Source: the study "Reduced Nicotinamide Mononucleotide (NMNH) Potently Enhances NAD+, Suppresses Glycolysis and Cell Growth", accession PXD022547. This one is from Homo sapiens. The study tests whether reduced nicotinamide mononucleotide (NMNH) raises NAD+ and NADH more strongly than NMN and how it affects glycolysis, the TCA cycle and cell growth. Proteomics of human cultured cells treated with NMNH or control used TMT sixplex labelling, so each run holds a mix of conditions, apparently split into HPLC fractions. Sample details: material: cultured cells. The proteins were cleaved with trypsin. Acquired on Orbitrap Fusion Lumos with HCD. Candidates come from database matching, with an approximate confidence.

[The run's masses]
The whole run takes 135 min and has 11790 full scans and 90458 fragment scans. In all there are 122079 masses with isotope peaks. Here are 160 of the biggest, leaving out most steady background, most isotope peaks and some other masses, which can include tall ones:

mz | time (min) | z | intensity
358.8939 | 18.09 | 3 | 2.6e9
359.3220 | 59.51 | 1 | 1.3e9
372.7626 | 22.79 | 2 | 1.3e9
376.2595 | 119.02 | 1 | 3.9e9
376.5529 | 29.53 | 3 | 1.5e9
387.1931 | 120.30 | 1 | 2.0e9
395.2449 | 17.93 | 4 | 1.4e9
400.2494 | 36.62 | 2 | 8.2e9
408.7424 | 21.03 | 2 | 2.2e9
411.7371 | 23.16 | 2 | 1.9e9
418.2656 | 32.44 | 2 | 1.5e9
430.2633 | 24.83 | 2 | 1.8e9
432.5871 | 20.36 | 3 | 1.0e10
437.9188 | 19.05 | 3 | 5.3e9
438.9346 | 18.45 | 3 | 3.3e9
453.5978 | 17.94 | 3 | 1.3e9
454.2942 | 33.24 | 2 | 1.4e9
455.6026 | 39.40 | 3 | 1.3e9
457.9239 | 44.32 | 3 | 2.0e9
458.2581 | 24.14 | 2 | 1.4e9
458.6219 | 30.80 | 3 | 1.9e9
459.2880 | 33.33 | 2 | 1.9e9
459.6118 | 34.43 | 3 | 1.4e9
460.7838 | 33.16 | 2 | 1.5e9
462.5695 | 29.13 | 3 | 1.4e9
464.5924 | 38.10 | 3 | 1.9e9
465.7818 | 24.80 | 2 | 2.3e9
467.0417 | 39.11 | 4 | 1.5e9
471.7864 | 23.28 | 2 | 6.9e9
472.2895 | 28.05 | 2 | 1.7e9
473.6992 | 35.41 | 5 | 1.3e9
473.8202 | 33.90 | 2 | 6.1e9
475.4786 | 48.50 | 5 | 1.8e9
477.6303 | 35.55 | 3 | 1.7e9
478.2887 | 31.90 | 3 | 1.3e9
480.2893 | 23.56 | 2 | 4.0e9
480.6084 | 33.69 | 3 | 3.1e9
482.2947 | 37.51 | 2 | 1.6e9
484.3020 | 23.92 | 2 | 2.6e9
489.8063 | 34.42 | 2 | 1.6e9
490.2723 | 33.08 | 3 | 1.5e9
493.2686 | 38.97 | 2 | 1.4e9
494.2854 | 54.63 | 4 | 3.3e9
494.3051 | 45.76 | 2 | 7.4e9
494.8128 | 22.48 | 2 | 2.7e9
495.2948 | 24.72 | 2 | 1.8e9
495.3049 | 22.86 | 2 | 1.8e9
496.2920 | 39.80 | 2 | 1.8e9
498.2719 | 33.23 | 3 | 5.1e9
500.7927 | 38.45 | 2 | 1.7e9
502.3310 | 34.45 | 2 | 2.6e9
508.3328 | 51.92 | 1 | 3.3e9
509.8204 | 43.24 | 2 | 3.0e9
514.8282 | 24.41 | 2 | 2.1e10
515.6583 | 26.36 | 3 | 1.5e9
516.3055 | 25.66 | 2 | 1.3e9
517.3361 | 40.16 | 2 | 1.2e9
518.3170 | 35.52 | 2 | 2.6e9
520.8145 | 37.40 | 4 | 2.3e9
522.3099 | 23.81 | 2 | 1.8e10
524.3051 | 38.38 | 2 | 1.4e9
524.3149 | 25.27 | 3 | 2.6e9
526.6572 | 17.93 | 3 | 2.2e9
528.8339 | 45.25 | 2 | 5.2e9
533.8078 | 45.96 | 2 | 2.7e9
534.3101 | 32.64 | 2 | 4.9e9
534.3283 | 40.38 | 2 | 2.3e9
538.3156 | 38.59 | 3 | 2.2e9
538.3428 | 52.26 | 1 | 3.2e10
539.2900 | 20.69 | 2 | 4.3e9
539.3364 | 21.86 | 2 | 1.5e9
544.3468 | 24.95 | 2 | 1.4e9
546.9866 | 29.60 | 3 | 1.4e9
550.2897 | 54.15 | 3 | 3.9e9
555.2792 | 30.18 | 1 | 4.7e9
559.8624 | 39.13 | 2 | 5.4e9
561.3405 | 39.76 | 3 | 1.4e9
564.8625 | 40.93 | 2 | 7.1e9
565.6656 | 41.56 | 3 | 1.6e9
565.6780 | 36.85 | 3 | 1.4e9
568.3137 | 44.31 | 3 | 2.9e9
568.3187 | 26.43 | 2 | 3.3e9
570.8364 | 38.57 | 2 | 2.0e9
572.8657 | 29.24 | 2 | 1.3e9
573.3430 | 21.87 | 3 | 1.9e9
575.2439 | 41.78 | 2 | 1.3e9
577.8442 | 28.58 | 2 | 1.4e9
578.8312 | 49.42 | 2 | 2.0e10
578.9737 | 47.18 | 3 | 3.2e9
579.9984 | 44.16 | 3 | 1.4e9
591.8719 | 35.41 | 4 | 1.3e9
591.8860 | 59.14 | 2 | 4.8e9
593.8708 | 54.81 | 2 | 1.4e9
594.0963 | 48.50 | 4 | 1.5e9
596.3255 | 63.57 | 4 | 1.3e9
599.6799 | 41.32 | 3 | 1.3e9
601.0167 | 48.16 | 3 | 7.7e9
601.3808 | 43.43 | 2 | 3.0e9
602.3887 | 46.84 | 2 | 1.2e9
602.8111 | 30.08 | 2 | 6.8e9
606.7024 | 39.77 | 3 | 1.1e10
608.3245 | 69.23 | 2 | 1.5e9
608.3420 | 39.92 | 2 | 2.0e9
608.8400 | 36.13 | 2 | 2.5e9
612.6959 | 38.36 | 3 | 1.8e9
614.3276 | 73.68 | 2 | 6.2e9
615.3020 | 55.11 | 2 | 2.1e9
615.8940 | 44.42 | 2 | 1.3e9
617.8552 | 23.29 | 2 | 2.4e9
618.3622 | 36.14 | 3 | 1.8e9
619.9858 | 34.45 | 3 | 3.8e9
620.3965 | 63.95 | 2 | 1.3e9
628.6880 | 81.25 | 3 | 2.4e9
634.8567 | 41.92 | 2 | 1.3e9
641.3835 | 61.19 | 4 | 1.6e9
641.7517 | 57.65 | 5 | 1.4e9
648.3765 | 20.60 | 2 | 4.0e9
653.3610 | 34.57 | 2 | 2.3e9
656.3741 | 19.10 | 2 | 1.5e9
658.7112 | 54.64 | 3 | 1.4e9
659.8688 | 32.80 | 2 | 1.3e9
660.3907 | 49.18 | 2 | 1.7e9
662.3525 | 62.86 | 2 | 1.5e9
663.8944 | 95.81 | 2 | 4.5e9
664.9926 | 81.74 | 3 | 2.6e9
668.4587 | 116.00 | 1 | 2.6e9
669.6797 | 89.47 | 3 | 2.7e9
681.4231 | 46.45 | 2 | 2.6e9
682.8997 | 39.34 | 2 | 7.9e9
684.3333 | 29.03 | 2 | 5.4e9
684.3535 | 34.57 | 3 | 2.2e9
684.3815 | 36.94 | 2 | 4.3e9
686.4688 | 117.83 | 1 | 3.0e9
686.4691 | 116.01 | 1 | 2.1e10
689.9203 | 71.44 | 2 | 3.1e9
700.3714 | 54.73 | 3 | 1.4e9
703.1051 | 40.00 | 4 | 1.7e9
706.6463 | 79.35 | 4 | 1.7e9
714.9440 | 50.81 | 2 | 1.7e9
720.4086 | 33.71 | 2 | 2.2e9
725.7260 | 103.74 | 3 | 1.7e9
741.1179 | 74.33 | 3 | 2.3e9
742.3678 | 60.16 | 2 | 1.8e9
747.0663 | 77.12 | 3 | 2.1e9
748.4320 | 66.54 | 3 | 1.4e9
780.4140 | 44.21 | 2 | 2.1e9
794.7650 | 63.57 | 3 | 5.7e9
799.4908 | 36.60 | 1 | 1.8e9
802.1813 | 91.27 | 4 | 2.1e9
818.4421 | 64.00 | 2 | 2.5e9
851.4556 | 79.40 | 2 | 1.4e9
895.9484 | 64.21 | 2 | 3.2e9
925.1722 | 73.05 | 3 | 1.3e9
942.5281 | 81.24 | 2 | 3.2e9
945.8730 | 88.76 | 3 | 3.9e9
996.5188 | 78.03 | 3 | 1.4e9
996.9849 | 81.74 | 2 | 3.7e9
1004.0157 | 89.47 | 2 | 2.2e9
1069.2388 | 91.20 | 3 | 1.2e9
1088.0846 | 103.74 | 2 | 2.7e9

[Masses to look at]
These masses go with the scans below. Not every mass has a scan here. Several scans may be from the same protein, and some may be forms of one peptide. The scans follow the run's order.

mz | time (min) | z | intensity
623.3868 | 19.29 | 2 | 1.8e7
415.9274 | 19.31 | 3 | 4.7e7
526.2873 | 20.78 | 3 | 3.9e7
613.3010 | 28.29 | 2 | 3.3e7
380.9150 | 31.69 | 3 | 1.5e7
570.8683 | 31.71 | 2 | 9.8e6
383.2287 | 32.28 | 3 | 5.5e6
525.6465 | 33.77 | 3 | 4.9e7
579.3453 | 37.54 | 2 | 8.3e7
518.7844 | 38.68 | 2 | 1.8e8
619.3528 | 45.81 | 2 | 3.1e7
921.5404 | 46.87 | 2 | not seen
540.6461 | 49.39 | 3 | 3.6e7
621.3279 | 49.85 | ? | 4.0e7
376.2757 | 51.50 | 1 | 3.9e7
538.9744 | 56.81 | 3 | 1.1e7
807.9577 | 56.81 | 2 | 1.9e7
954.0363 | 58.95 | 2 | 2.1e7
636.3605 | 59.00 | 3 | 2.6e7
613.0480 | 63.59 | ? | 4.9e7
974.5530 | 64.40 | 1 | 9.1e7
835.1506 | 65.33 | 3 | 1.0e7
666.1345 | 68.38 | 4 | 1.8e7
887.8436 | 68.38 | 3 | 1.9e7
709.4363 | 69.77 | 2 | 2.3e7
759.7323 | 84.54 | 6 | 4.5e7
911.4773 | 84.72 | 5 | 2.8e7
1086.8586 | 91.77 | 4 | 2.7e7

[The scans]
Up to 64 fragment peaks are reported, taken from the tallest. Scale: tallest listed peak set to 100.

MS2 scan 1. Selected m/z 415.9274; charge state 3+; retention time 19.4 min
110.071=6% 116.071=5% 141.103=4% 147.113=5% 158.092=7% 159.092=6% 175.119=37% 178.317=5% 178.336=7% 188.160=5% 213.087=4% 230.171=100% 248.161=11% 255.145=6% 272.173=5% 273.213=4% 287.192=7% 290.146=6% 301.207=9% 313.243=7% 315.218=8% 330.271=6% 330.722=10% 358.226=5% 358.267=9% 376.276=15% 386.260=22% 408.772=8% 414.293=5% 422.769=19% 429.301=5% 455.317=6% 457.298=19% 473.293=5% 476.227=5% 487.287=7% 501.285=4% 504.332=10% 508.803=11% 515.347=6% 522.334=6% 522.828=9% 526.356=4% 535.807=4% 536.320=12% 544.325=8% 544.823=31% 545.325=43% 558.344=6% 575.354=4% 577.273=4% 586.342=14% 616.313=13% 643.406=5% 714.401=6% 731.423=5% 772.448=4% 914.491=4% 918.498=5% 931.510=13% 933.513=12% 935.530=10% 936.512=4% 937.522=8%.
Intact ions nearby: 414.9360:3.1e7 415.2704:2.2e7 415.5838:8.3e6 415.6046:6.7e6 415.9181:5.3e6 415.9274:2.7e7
Peptide call: [TMT6plex]-GVAEQK[TMT6plex]R, probability 99%
Marked peaks:
ion	m/z
whole tag	230.171
y1	175.119
b2	386.260
b3	457.298
b4	586.342
y3^2	330.722
a2	358.267
y1-NH3	158.092
b1	287.192
a4	558.344
b5	714.401
y2-NH3	515.347
y3-NH3	643.406
a3	429.301
y4-NH3	772.448

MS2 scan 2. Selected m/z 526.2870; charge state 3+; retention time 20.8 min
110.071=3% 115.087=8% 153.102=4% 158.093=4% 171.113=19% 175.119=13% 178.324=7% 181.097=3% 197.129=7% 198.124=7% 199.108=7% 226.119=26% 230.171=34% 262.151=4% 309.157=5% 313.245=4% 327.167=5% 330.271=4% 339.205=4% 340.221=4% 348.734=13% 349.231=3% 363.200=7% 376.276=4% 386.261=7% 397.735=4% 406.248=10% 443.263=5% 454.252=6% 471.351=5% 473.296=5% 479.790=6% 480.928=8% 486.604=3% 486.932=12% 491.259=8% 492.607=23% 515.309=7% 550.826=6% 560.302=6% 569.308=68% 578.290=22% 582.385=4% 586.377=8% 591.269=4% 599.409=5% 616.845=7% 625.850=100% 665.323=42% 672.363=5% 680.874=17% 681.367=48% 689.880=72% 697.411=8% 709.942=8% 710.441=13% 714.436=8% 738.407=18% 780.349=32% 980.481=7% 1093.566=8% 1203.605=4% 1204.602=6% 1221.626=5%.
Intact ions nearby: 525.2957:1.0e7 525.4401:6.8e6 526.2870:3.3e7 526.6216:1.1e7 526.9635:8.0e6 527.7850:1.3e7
Peptide call: TPQLK[TMT6plex]DSSQTSR, probability 99%
Marked peaks:
ion	m/z
y9^2	625.850
y10^2	689.880
y8^2	569.308
y10-NH3^2	681.367
y6	665.323
whole tag	230.171
y7	780.349
internal PQ	226.119
y11^3	492.607
y5	578.290
a2	171.113
y11^2	738.407
y10-H2O^2	680.874
y1	175.119
internal LK[TMT6plex]D	586.377
internal QLK[TMT6plex]D	714.436
y4	491.259
b2	199.108
internal PQ-CO	198.124
y9-H2O^2	616.845
y3	363.200
y8-H2O^2	560.302
internal QLK[TMT6plex]	599.409
internal K[TMT6plex]D	473.296
b3	327.167
b3-H2O	309.157
internal LK[TMT6plex]	471.351
internal PQL	339.205
y1-NH3	158.093
y2	262.151
b2-H2O	181.097

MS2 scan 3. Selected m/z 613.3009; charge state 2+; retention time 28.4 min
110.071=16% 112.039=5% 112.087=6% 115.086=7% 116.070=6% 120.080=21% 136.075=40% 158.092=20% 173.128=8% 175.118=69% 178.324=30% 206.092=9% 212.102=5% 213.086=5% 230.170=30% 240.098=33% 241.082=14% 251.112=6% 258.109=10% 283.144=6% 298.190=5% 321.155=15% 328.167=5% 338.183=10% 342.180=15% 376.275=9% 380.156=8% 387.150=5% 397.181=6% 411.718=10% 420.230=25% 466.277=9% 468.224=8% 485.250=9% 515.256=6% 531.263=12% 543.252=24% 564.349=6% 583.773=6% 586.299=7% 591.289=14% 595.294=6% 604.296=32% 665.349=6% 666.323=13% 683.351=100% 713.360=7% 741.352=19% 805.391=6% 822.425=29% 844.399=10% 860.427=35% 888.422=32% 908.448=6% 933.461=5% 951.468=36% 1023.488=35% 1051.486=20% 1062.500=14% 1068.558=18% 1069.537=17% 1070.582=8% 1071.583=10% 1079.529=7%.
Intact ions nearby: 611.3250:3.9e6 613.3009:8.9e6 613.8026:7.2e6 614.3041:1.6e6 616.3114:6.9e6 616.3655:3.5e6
Peptide call: [Acetyl]-SQERPTFYR, probability 99%
Marked peaks:
ion	m/z
y5	683.351
y1	175.118
Y immonium	136.075
y7-NH3	951.468
a7	860.427
a8	1023.488
b2-H2O	240.098
precursor-H2O^2	604.296
b7	888.422
y6-NH3	822.425
y6^2	420.230
b4	543.252
F immonium	120.080
b8	1051.486
y1-NH3	158.092
b6	741.352
y5^2	342.180
y2-NH3	321.155
b2-NH3	241.082
y5-NH3	666.323
y2	338.183
b2	258.109
y6-NH3^2	411.718
y3	485.250
y3-NH3	468.224
y4	586.299
y8-NH3	1079.529
a6	713.360
a4	515.256
R-NH3 immonium	112.087
b3	387.150

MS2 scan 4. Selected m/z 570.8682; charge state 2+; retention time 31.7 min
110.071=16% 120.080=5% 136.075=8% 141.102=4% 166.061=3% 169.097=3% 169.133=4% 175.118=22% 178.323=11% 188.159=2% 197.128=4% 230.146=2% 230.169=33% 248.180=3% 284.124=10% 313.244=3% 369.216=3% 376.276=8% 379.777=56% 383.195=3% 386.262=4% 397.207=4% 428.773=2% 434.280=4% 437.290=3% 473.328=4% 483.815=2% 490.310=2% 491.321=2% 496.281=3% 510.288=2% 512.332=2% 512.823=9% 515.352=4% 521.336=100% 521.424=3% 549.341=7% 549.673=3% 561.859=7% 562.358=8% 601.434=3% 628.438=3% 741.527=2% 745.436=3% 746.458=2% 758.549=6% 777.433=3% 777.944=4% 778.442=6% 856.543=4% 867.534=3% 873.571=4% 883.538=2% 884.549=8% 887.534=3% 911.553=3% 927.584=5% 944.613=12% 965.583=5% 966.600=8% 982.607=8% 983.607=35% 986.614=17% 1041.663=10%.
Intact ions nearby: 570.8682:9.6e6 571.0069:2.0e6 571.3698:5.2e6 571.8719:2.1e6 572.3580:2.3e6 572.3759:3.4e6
Peptide call: VPADLLK[TMT6plex]R, probability 98%
Marked peaks:
ion	m/z
y7^2	521.336
y4^2	379.777
whole tag	230.169
y1	175.118
y6	944.613
internal PAD	284.124
y7	1041.663
y7-NH3^2	512.823
precursor-NH3^2	562.358
b7	966.600
precursor-H2O^2	561.859
y4	758.549
y6-NH3	927.584
y2-NH3	515.352
internal PADL	397.207
a2	169.133
y5-NH3	856.543
y5	873.571
internal PA-CO	141.102
b2	197.128
b4	383.195
y3-NH3	628.438
internal PA	169.097
b5	496.281
y5^2	437.290
y4-NH3	741.527
b7^2	483.815
y5-NH3^2	428.773
y7-H2O^2	512.332

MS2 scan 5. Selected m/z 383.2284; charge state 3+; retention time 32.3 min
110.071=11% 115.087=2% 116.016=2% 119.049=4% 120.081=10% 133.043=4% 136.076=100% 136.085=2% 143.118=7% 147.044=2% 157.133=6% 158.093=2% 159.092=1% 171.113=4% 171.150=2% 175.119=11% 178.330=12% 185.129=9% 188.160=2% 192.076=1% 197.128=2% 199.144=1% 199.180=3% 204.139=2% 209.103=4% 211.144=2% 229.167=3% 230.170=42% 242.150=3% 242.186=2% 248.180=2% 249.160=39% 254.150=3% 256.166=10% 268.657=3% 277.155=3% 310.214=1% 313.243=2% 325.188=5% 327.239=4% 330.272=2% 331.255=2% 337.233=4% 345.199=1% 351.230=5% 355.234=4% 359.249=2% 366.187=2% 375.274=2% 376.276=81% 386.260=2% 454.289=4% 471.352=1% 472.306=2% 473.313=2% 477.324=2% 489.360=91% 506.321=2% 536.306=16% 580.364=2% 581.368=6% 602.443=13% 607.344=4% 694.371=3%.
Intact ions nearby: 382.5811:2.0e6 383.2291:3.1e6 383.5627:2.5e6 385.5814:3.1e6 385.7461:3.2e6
Peptide call: LAAVVSAC[Carbamidomethyl]K[TMT6plex], probability 99%
Marked peaks:
ion	m/z
y1	376.276
whole tag	230.170
y2	536.306
b3	256.166
b2	185.129
a2	157.133
b4	355.234
y3	607.344
C(cam) immonium	133.043
a4	327.239
y4	694.371
y2^2	268.657
internal AAV	242.150
y1-NH3	359.249

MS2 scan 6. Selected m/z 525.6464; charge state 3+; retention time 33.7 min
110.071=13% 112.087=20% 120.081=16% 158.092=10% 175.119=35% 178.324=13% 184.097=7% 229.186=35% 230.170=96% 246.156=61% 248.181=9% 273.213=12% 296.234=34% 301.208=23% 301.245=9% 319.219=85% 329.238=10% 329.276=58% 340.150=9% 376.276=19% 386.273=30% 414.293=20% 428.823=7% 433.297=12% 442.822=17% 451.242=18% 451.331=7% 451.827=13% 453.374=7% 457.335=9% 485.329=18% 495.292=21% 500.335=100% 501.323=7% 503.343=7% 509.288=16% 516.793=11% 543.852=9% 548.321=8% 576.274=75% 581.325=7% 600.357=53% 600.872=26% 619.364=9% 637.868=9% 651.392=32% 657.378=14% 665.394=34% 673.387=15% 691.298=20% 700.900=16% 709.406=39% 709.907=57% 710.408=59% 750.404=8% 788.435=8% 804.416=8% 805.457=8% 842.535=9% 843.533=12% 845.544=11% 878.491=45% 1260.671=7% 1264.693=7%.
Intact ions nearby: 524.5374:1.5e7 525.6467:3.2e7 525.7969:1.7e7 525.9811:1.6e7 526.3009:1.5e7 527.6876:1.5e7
Peptide call: [TMT6plex]-ALK[TMT6plex]LN[Deamidated]SNEAR, probability 99%
Marked peaks:
ion	m/z
b5^2	500.335
whole tag	230.170
y5	576.274
y2	246.156
y1	175.119
b8^2	665.394
b7^2	600.872
b1	301.208
b2	414.293
y6	691.298
R-NH3 immonium	112.087
b4^2	442.822
a1	273.213
y1-NH3	158.092
y9^2	637.868
b6^2	543.852
y8^2	581.325

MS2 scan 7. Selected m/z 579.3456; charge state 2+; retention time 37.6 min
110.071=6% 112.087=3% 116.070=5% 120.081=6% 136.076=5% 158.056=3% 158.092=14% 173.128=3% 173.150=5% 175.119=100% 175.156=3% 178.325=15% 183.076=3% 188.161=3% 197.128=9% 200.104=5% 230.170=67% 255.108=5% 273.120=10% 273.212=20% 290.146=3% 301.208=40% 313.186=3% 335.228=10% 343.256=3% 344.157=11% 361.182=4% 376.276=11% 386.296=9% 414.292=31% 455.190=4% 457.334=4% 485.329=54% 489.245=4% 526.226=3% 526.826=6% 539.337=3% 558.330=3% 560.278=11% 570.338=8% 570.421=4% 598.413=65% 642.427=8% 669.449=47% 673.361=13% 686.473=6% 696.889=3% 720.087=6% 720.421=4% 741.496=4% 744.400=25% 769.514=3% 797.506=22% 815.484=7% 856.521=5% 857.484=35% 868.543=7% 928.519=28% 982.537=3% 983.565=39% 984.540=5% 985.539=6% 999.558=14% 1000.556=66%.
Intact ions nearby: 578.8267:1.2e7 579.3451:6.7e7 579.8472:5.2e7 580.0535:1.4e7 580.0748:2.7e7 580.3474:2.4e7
Peptide call: [TMT6plex]-ALALAQADR, probability 99%
Marked peaks:
ion	m/z
y1	175.119
whole tag	230.170
b4	598.413
b3	485.329
b5	669.449
b1	301.208
b8	983.565
y8	857.484
b2	414.292
y7	744.400
b6	797.506
a1	273.212
y1-NH3	158.092
y6	673.361
y5	560.278
y3-NH3	344.157
y2-NH3	273.120
a2	386.296
precursor-H2O^2	570.338
b7	868.543
internal AQ	200.104
a3	457.334
y4	489.245
a4	570.421
y3	361.182
a6	769.514
y2	290.146
internal LAQ	313.186
R-NH3 immonium	112.087

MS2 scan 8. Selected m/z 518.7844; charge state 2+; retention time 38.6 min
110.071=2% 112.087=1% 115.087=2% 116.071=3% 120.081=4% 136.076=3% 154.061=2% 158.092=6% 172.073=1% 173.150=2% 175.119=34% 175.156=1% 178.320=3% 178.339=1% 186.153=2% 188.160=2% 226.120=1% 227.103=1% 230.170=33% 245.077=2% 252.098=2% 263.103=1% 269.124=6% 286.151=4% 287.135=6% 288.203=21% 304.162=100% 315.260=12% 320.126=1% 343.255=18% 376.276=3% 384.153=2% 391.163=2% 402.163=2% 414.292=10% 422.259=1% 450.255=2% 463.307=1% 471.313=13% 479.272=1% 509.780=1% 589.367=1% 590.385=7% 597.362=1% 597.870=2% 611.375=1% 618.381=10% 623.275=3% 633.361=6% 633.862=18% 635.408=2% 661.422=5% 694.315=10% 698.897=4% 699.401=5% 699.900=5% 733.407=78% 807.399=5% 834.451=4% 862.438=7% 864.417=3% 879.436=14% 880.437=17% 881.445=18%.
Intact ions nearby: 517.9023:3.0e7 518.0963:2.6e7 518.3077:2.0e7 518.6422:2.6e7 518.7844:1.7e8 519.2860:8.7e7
Peptide call: [TMT6plex]-IAGFDER, probability 99%
Marked peaks:
ion	m/z
y2	304.162
b5	733.407
y1	175.119
whole tag	230.170
b1	343.255
b3	471.313
a1	315.260
y6	694.315
b4	618.381
b2	414.292
a4	590.385
y1-NH3	158.092
y2-NH3	287.135
y2-H2O	286.151
F immonium	120.081
y5	623.275
y3-NH3	402.163
internal DE	245.077
internal AGFD	391.163
precursor-H2O^2	509.780
internal FD	263.103
R-NH3 immonium	112.087
internal GFD	320.126

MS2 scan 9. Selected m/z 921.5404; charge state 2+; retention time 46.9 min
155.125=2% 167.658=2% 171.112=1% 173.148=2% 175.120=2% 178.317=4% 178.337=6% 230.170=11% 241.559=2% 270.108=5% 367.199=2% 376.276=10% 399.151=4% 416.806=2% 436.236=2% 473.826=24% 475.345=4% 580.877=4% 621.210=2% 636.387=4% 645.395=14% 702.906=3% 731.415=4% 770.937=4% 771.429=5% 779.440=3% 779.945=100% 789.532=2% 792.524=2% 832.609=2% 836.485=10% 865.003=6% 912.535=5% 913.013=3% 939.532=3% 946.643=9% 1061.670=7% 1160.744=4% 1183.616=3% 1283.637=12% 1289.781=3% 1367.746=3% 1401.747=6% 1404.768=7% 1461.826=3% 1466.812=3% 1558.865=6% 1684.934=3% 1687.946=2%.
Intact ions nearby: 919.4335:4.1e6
Peptide call: LGLPGDEVDNK[TMT6plex]VK[TMT6plex], probability 99%
Marked peaks:
ion	m/z
y10^2	779.945
y7^2	645.395
whole tag	230.170
y1	376.276
y11^2	836.485
y4	946.643
y5	1061.670
y10	1558.865
y12^2	865.003
internal PGD	270.108
y10-NH3^2	771.429
precursor-H2O^2	912.535
y2	475.345
y6^2	580.877
y7-H2O^2	636.387
internal PGDE	399.151
y10-H2O^2	770.937
y9^2	731.415
y6	1160.744
precursor-NH3^2	913.013
y8^2	702.906
y7	1289.781
y9	1461.826
b11	1367.746
b12	1466.812
y3	832.609
b2	171.112

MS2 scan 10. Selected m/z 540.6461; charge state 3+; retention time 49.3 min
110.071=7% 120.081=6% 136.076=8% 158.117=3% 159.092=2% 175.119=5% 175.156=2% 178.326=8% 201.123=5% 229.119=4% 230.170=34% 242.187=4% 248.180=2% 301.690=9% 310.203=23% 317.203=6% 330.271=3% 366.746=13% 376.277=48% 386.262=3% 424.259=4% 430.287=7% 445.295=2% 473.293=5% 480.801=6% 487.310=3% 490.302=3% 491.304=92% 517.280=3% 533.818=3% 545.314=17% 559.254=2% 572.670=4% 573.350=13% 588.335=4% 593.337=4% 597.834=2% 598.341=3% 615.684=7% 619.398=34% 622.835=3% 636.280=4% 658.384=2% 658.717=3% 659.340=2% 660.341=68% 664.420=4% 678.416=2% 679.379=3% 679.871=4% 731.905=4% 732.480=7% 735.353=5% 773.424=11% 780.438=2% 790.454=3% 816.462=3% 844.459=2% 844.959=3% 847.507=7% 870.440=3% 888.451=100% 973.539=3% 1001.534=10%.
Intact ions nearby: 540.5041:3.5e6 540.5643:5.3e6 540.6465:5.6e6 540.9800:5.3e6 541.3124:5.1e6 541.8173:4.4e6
Peptide call: no reliable match

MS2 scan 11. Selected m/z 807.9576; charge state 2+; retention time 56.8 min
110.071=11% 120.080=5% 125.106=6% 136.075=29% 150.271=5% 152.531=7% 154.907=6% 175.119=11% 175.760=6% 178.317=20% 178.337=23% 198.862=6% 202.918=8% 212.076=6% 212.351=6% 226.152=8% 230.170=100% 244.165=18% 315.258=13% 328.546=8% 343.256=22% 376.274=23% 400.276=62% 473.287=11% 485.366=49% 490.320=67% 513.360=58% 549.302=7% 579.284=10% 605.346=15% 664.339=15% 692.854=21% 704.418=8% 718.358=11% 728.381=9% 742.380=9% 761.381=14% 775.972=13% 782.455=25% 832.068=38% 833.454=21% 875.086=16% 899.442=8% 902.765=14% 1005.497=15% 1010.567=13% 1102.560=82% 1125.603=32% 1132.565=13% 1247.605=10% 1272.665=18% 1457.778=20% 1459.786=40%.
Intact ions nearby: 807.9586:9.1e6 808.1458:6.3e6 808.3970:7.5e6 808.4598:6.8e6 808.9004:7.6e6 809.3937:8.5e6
Peptide call: [TMT6plex]-LGLPGDEVDNK[TMT6plex], probability 99%
Marked peaks:
ion	m/z
whole tag	230.170
y8	1102.560
y2	490.320
b2	400.276
b3	513.360
a3	485.366
b9	1125.603
b6	782.455
y1	376.274
b1	343.256
y5	833.454
y10	1272.665
y3	605.346
y7	1005.497
b8	1010.567
a1	315.258
y2-NH3	473.287
y4	704.418

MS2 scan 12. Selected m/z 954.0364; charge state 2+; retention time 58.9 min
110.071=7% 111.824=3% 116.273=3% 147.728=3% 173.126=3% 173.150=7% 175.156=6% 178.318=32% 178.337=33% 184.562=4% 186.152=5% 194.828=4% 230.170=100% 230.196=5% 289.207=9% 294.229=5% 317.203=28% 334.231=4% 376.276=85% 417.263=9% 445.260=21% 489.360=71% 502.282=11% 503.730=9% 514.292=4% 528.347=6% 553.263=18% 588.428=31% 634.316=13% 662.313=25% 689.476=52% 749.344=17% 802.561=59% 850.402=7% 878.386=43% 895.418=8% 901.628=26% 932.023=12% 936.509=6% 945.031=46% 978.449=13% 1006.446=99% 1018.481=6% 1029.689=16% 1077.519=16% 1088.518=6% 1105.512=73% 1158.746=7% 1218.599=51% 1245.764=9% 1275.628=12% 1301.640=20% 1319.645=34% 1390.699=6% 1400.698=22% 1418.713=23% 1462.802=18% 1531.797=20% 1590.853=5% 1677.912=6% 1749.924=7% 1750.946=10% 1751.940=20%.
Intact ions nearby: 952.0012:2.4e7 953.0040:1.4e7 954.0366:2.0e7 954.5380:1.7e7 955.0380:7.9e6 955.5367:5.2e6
Peptide call: [TMT6plex]-SQGC[Carbamidomethyl]SEQVLTVLK[TMT6plex], probability 99%
Marked peaks:
ion	m/z
whole tag	230.170
b7	1006.446
y1	376.276
b8	1105.512
y2	489.360
y5	802.561
y4	689.476
b9	1218.599
precursor-H2O^2	945.031
b6	878.386
b10	1319.645
y3	588.428
b1	317.203
y6	901.628
b4	662.313
b11	1418.713
b11-H2O	1400.698
b2	445.260
b10-H2O	1301.640
b12	1531.797
y11	1462.802
b5	749.344
y7	1029.689
a8	1077.519
a7	978.449
a4	634.316
b3	502.282
y9	1245.764
a1	289.207
a2	417.263

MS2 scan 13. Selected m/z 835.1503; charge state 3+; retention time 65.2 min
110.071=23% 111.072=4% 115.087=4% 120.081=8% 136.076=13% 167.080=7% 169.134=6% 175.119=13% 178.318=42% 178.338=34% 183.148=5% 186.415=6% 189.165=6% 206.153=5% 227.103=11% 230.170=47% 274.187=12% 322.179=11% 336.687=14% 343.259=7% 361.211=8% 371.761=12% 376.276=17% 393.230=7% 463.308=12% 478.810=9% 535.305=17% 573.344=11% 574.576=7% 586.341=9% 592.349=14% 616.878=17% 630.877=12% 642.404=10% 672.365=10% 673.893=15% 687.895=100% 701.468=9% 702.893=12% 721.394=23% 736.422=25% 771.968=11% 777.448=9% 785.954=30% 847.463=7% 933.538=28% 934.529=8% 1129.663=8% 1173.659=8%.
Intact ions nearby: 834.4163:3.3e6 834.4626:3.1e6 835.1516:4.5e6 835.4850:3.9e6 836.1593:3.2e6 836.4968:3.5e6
Peptide call: [TMT6plex]-IK[TMT6plex]ELASC[Carbamidomethyl]NPVVLEESK[TMT6plex], probability 99%
Marked peaks:
ion	m/z
b8^2	687.895
whole tag	230.170
b10^2	785.954
y6	933.538
b9^2	736.422
y4	721.394
y1	376.276
y3	592.349
y2	463.308
b7^2	630.877
b10-NH3^2	777.448
y8	1129.663
b1	343.259

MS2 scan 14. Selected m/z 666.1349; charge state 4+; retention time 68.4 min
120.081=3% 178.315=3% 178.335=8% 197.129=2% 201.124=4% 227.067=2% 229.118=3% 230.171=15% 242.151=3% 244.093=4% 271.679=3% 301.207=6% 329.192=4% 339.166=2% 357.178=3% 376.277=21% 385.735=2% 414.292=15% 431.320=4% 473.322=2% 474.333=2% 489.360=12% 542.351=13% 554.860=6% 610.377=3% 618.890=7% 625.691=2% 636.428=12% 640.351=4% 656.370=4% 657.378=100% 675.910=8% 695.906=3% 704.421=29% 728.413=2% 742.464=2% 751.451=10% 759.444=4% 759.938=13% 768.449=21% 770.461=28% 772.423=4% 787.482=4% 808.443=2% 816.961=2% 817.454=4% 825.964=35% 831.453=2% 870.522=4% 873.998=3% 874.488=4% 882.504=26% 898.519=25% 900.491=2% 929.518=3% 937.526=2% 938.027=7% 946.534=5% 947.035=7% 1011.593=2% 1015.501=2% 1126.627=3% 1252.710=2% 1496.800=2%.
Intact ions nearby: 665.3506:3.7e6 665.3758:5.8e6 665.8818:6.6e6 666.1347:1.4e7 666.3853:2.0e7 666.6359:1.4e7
Peptide call: [TMT6plex]-ALQDLQLDQGNQK[TMT6plex]DFIK[TMT6plex], probability 99%
Marked peaks:
ion	m/z
b4	657.378
y10^2	825.964
y8^2	704.421
b5	770.461
y11^2	882.504
b6	898.519
y9^2	768.449
y1	376.277
b2	414.292
whole tag	230.171
b3	542.351
y9-NH3^2	759.938
y3	636.428
y2	489.360
y4	751.451
y7^2	675.910
y12-NH3^2	938.027
y6^2	618.890
b13-H2O^2	947.035
y5^2	554.860
b1	301.207
y12^2	946.534
internal DL-CO	201.124
y10-NH3^2	817.454
y9-H2O^2	759.444
a6	870.522
internal QD	244.093
b4-NH3	640.351
b8	1126.627
F immonium	120.081
y11-NH3^2	873.998
internal LQD	357.178
y8-NH3^2	695.906
internal DL	229.118
internal LQ	242.151
y6-NH3^2	610.377
y10-H2O^2	816.961
a5	742.464
y12-H2O^2	937.526

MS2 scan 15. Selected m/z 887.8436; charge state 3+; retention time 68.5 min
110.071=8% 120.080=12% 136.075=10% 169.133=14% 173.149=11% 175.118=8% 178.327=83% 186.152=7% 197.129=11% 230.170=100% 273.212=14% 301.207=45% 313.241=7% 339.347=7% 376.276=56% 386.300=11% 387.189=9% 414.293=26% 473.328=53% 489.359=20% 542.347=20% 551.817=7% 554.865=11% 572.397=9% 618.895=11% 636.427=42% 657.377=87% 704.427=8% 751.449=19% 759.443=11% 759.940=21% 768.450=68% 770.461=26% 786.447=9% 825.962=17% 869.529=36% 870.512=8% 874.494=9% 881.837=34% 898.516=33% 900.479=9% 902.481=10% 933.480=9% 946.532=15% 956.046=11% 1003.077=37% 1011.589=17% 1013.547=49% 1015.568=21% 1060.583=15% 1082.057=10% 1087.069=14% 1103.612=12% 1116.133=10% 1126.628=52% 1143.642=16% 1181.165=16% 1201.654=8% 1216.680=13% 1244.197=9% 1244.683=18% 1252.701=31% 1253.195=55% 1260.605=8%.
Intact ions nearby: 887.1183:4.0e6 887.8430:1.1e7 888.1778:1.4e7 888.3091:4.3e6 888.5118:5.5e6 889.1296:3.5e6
Same neutral mass as scan 14, in a different charge state and at about the same time. Shared peaks include that scan's y3, y4, y5^2, y6^2, y8^2, y9^2, y10^2 and y12^2.
Peptide call: [TMT6plex]-ALQDLQLDQGNQK[TMT6plex]DFIK[TMT6plex], probability 99%
Marked peaks:
ion	m/z
whole tag	230.170
b4	657.377
y9^2	768.450
y1	376.276
b8	1126.628
b14^2	1013.547
b1	301.207
y3	636.427
y13^2	1003.077
precursor-H2O^3	881.837
b6	898.516
b5	770.461
b2	414.293
y9-NH3^2	759.940
b3	542.347
y2	489.359
y4	751.449
y10^2	825.962
b7	1011.589
y16^2	1181.165
b16^2	1143.642
y12^2	946.532
y14^2	1060.583
b15^2	1087.069
a1	273.212
F immonium	120.080
b13^2	956.046
y9-H2O^2	759.443
a2	386.300
y6^2	618.895
y5^2	554.865
y8^2	704.427

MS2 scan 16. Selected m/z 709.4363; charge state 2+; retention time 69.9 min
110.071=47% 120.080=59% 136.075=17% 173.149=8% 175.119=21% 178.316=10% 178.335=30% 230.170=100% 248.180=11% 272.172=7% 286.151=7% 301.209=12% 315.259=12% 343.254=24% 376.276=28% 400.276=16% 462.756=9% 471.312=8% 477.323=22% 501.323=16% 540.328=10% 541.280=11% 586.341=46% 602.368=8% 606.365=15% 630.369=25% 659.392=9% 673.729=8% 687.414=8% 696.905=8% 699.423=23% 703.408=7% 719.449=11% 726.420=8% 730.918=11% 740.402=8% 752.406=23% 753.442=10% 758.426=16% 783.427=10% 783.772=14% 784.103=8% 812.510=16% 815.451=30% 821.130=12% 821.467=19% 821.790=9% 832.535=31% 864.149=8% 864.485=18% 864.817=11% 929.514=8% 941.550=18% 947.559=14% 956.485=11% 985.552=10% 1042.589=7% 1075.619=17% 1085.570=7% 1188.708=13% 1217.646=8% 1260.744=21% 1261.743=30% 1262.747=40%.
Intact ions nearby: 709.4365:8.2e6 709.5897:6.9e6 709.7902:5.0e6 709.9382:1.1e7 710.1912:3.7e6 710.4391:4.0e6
Peptide call: [TMT6plex]-LQDLLETK[TMT6plex], probability 99%
Marked peaks:
ion	m/z
whole tag	230.170
b3	586.341
y5	832.535
y1	376.276
b1	343.254
b4	699.423
y2	477.323
b6	941.550
y7	1075.619
b5	812.510
y3	606.365
y6	947.559
a1	315.259
y4	719.449
b2	471.312
b7	1042.589
Likely co-fragmented peptide: [TMT6plex]-AVTEQGHELSNEERNLLSVAYK[TMT6plex]NVVGAR [z=5] - y1 175.119, b2 400.276, b3 501.323, b4 630.369, b5 758.426, b6 815.451

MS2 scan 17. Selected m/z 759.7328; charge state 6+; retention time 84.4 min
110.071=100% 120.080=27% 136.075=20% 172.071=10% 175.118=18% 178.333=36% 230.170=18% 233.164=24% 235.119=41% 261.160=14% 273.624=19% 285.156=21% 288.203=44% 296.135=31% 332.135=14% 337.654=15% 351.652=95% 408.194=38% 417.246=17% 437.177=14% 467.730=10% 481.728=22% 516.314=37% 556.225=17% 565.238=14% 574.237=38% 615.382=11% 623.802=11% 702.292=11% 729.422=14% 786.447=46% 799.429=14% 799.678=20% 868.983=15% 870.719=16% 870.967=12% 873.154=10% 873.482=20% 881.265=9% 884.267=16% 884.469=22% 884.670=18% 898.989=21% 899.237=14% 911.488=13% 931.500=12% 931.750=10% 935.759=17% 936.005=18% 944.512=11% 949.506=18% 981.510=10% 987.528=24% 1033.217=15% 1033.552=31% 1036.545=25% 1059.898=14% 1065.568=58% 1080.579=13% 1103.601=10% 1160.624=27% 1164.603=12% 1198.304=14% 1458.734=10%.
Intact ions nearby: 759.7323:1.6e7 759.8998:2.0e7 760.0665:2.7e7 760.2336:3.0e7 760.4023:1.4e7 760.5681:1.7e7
Peptide call: HPDSHQLFIGNLPHEVDK[TMT6plex]SELK[TMT6plex]DFFQSYGNVVELR, probability 99%
Marked peaks:
ion	m/z
H immonium	110.071
b6^2	351.652
y23^3	1065.568
y7	786.447
y2	288.203
b2	235.119
b5	574.237
b7^2	408.194
y4	516.314
y22^3+i	1033.552
F immonium	120.080
y9	1036.545
y21^3	987.528
internal LF-CO	233.164
b8^2	481.728
internal IGN	285.156
y18^3+i	873.482
Y immonium	136.075
y8	949.506
whole tag	230.170
y1	175.118
y3	417.246
b5-H2O	556.225
y22^3	1033.217
b3-H2O	332.135
b4	437.177
y6	729.422
internal LF	261.160
internal PDSHQ	565.238
y19^3	911.488
y10	1164.603
y8-H2O	931.500
y5	615.382
b6	702.292
y20^3	944.512
b11^2	623.802
y18^3	873.154
y12	1458.734
internal GN	172.071

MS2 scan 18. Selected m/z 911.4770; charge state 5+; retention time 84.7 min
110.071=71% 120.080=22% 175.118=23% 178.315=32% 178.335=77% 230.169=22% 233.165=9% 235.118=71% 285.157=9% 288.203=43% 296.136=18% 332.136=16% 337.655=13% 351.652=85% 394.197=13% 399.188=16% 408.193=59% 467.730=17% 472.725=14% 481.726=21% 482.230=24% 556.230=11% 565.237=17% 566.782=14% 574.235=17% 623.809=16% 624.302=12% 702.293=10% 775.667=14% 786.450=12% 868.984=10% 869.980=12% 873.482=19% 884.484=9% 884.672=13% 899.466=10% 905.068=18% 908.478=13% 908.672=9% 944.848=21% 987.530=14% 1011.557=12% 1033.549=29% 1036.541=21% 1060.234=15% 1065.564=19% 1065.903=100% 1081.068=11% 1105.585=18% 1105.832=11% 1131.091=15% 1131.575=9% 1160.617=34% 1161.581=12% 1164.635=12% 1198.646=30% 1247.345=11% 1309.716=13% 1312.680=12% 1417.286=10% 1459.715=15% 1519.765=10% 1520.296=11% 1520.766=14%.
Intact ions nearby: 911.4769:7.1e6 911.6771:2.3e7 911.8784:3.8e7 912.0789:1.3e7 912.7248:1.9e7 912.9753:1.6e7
Same neutral mass as scan 17, in a different charge state and at about the same time. Recurring here: scan 17's b8^2, b11^2, y1, y2, y7, y9, y21^3 and y23^3.
Peptide call: HPDSHQLFIGNLPHEVDK[TMT6plex]SELK[TMT6plex]DFFQSYGNVVELR, probability 90%
Marked peaks:
ion	m/z
b6^2	351.652
H immonium	110.071
b2	235.118
b7^2	408.193
y2	288.203
b8^2+i	482.230
y1	175.118
whole tag	230.169
F immonium	120.080
b8^2	481.726
y9	1036.541
y23^3	1065.564
b5	574.235
internal PDSHQ	565.237
b7-H2O^2	399.188
b11^2	623.809
b3-H2O	332.136
y21^3	987.530
b8-H2O^2	472.725
b10^2	566.782
y7	786.450
b5-H2O	556.230
b6	702.293
internal IGN	285.157

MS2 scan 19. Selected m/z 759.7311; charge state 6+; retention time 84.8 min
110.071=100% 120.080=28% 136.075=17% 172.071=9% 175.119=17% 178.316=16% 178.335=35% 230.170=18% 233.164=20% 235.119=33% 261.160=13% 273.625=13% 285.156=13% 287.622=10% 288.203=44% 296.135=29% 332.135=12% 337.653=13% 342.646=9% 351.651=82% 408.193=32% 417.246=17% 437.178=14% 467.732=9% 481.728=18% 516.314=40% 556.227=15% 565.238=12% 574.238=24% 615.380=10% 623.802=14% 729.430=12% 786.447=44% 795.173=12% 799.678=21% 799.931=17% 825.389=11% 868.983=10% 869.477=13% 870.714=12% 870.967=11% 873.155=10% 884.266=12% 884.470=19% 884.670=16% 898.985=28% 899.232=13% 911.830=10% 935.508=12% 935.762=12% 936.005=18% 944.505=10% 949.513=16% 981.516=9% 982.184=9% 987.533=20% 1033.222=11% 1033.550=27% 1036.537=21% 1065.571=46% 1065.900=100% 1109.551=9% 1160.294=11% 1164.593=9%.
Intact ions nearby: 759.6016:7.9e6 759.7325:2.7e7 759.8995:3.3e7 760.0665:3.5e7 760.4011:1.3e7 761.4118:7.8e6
Same neutral mass as scan 18, at another charge and at about the same time. Recurring here: that scan's b8^2, b11^2, y1, y2, y7, y9, y21^3 and y23^3.
Peptide call: HPDSHQLFIGNLPHEVDK[TMT6plex]SELK[TMT6plex]DFFQSYGNVVELR, probability 99%
Marked peaks:
ion	m/z
y23^3+i	1065.900
H immonium	110.071
b6^2	351.651
y23^3	1065.571
y2	288.203
y7	786.447
y4	516.314
b2	235.119
b7^2	408.193
F immonium	120.080
y22^3+i	1033.550
b5	574.238
y9	1036.537
y21^3	987.533
internal LF-CO	233.164
b8^2	481.728
whole tag	230.170
y3	417.246
Y immonium	136.075
y1	175.119
y8	949.513
b5-H2O	556.227
b11^2	623.802
b4	437.178
internal IGN	285.156
internal LF	261.160
b3-H2O	332.135
internal PDSHQ	565.238
y6	729.430
y22^3	1033.222
y26^3	1160.294
y18^3	873.155
y5	615.380
b5^2	287.622
y10	1164.593
b6-H2O^2	342.646
internal GN	172.071

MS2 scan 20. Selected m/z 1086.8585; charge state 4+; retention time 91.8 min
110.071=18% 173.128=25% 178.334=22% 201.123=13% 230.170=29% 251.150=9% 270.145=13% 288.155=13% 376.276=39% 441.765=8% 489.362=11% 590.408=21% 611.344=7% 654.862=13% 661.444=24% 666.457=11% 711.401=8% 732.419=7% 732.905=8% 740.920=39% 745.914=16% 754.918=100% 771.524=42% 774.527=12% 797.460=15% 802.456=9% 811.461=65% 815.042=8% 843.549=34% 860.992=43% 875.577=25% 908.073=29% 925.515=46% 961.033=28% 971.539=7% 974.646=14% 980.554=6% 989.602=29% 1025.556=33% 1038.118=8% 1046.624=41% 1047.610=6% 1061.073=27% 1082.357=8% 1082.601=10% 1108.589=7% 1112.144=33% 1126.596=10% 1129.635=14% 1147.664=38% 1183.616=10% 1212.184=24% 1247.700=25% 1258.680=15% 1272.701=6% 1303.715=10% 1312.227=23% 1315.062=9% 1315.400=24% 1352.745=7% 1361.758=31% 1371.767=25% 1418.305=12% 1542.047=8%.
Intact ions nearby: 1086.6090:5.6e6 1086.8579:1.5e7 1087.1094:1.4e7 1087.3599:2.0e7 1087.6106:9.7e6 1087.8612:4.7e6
Peptide call: not identified

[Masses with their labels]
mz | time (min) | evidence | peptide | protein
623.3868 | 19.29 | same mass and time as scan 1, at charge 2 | [TMT6plex]-GVAEQK[TMT6plex]R | PRKDC
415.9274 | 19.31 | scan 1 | [TMT6plex]-GVAEQK[TMT6plex]R | PRKDC
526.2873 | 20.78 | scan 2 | TPQLK[TMT6plex]DSSQTSR | LARP1
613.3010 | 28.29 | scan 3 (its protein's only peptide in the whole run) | [Acetyl]-SQERPTFYR | MAPK14 (rests on one peptide)
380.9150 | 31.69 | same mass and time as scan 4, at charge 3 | VPADLLK[TMT6plex]R | PRKDC
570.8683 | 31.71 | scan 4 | VPADLLK[TMT6plex]R | PRKDC
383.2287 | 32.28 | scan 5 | LAAVVSAC[Carbamidomethyl]K[TMT6plex] | PRKDC
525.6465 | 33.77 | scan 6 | [TMT6plex]-ALK[TMT6plex]LN[Deamidated]SNEAR | PRKDC
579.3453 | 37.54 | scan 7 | [TMT6plex]-ALALAQADR | CIP2A
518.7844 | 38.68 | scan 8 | [TMT6plex]-IAGFDER | PRKDC
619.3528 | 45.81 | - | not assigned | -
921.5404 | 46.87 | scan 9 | LGLPGDEVDNK[TMT6plex]VK[TMT6plex] | PRKDC
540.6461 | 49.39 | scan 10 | not assigned | -
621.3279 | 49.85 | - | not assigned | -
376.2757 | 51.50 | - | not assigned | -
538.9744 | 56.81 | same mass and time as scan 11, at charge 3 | [TMT6plex]-LGLPGDEVDNK[TMT6plex] | PRKDC
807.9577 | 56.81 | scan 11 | [TMT6plex]-LGLPGDEVDNK[TMT6plex] | PRKDC
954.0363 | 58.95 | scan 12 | [TMT6plex]-SQGC[Carbamidomethyl]SEQVLTVLK[TMT6plex] | PRKDC
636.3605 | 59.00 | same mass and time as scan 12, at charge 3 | [TMT6plex]-SQGC[Carbamidomethyl]SEQVLTVLK[TMT6plex] | PRKDC
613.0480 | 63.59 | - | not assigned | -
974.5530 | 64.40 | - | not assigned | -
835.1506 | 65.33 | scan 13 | [TMT6plex]-IK[TMT6plex]ELASC[Carbamidomethyl]NPVVLEESK[TMT6plex] | CDYL
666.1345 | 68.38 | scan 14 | [TMT6plex]-ALQDLQLDQGNQK[TMT6plex]DFIK[TMT6plex] | LZTFL1
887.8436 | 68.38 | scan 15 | [TMT6plex]-ALQDLQLDQGNQK[TMT6plex]DFIK[TMT6plex] | LZTFL1
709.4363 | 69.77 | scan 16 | [TMT6plex]-LQDLLETK[TMT6plex] | CIP2A
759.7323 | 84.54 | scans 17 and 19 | HPDSHQLFIGNLPHEVDK[TMT6plex]SELK[TMT6plex]DFFQSYGNVVELR | G3BP1
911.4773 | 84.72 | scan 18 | HPDSHQLFIGNLPHEVDK[TMT6plex]SELK[TMT6plex]DFFQSYGNVVELR | G3BP1
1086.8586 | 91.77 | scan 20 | not assigned | -

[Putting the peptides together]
- Scans 1, 4, 5, 6, 8, 9, 11 and 12: 8 peptides of DNA-dependent protein kinase catalytic subunit (PRKDC, P78527). These scans cover residues 1448-1456, 2705-2717, 2747-2753, 3290-3302, 3453-3462, 3719-3725 and 3878-3885 of its 4128 residues.
- Scans 7 and 16: 2 peptides of Protein CIP2A (CIP2A, Q8TCG1). These scans cover residues 640-656 of its 905 residues.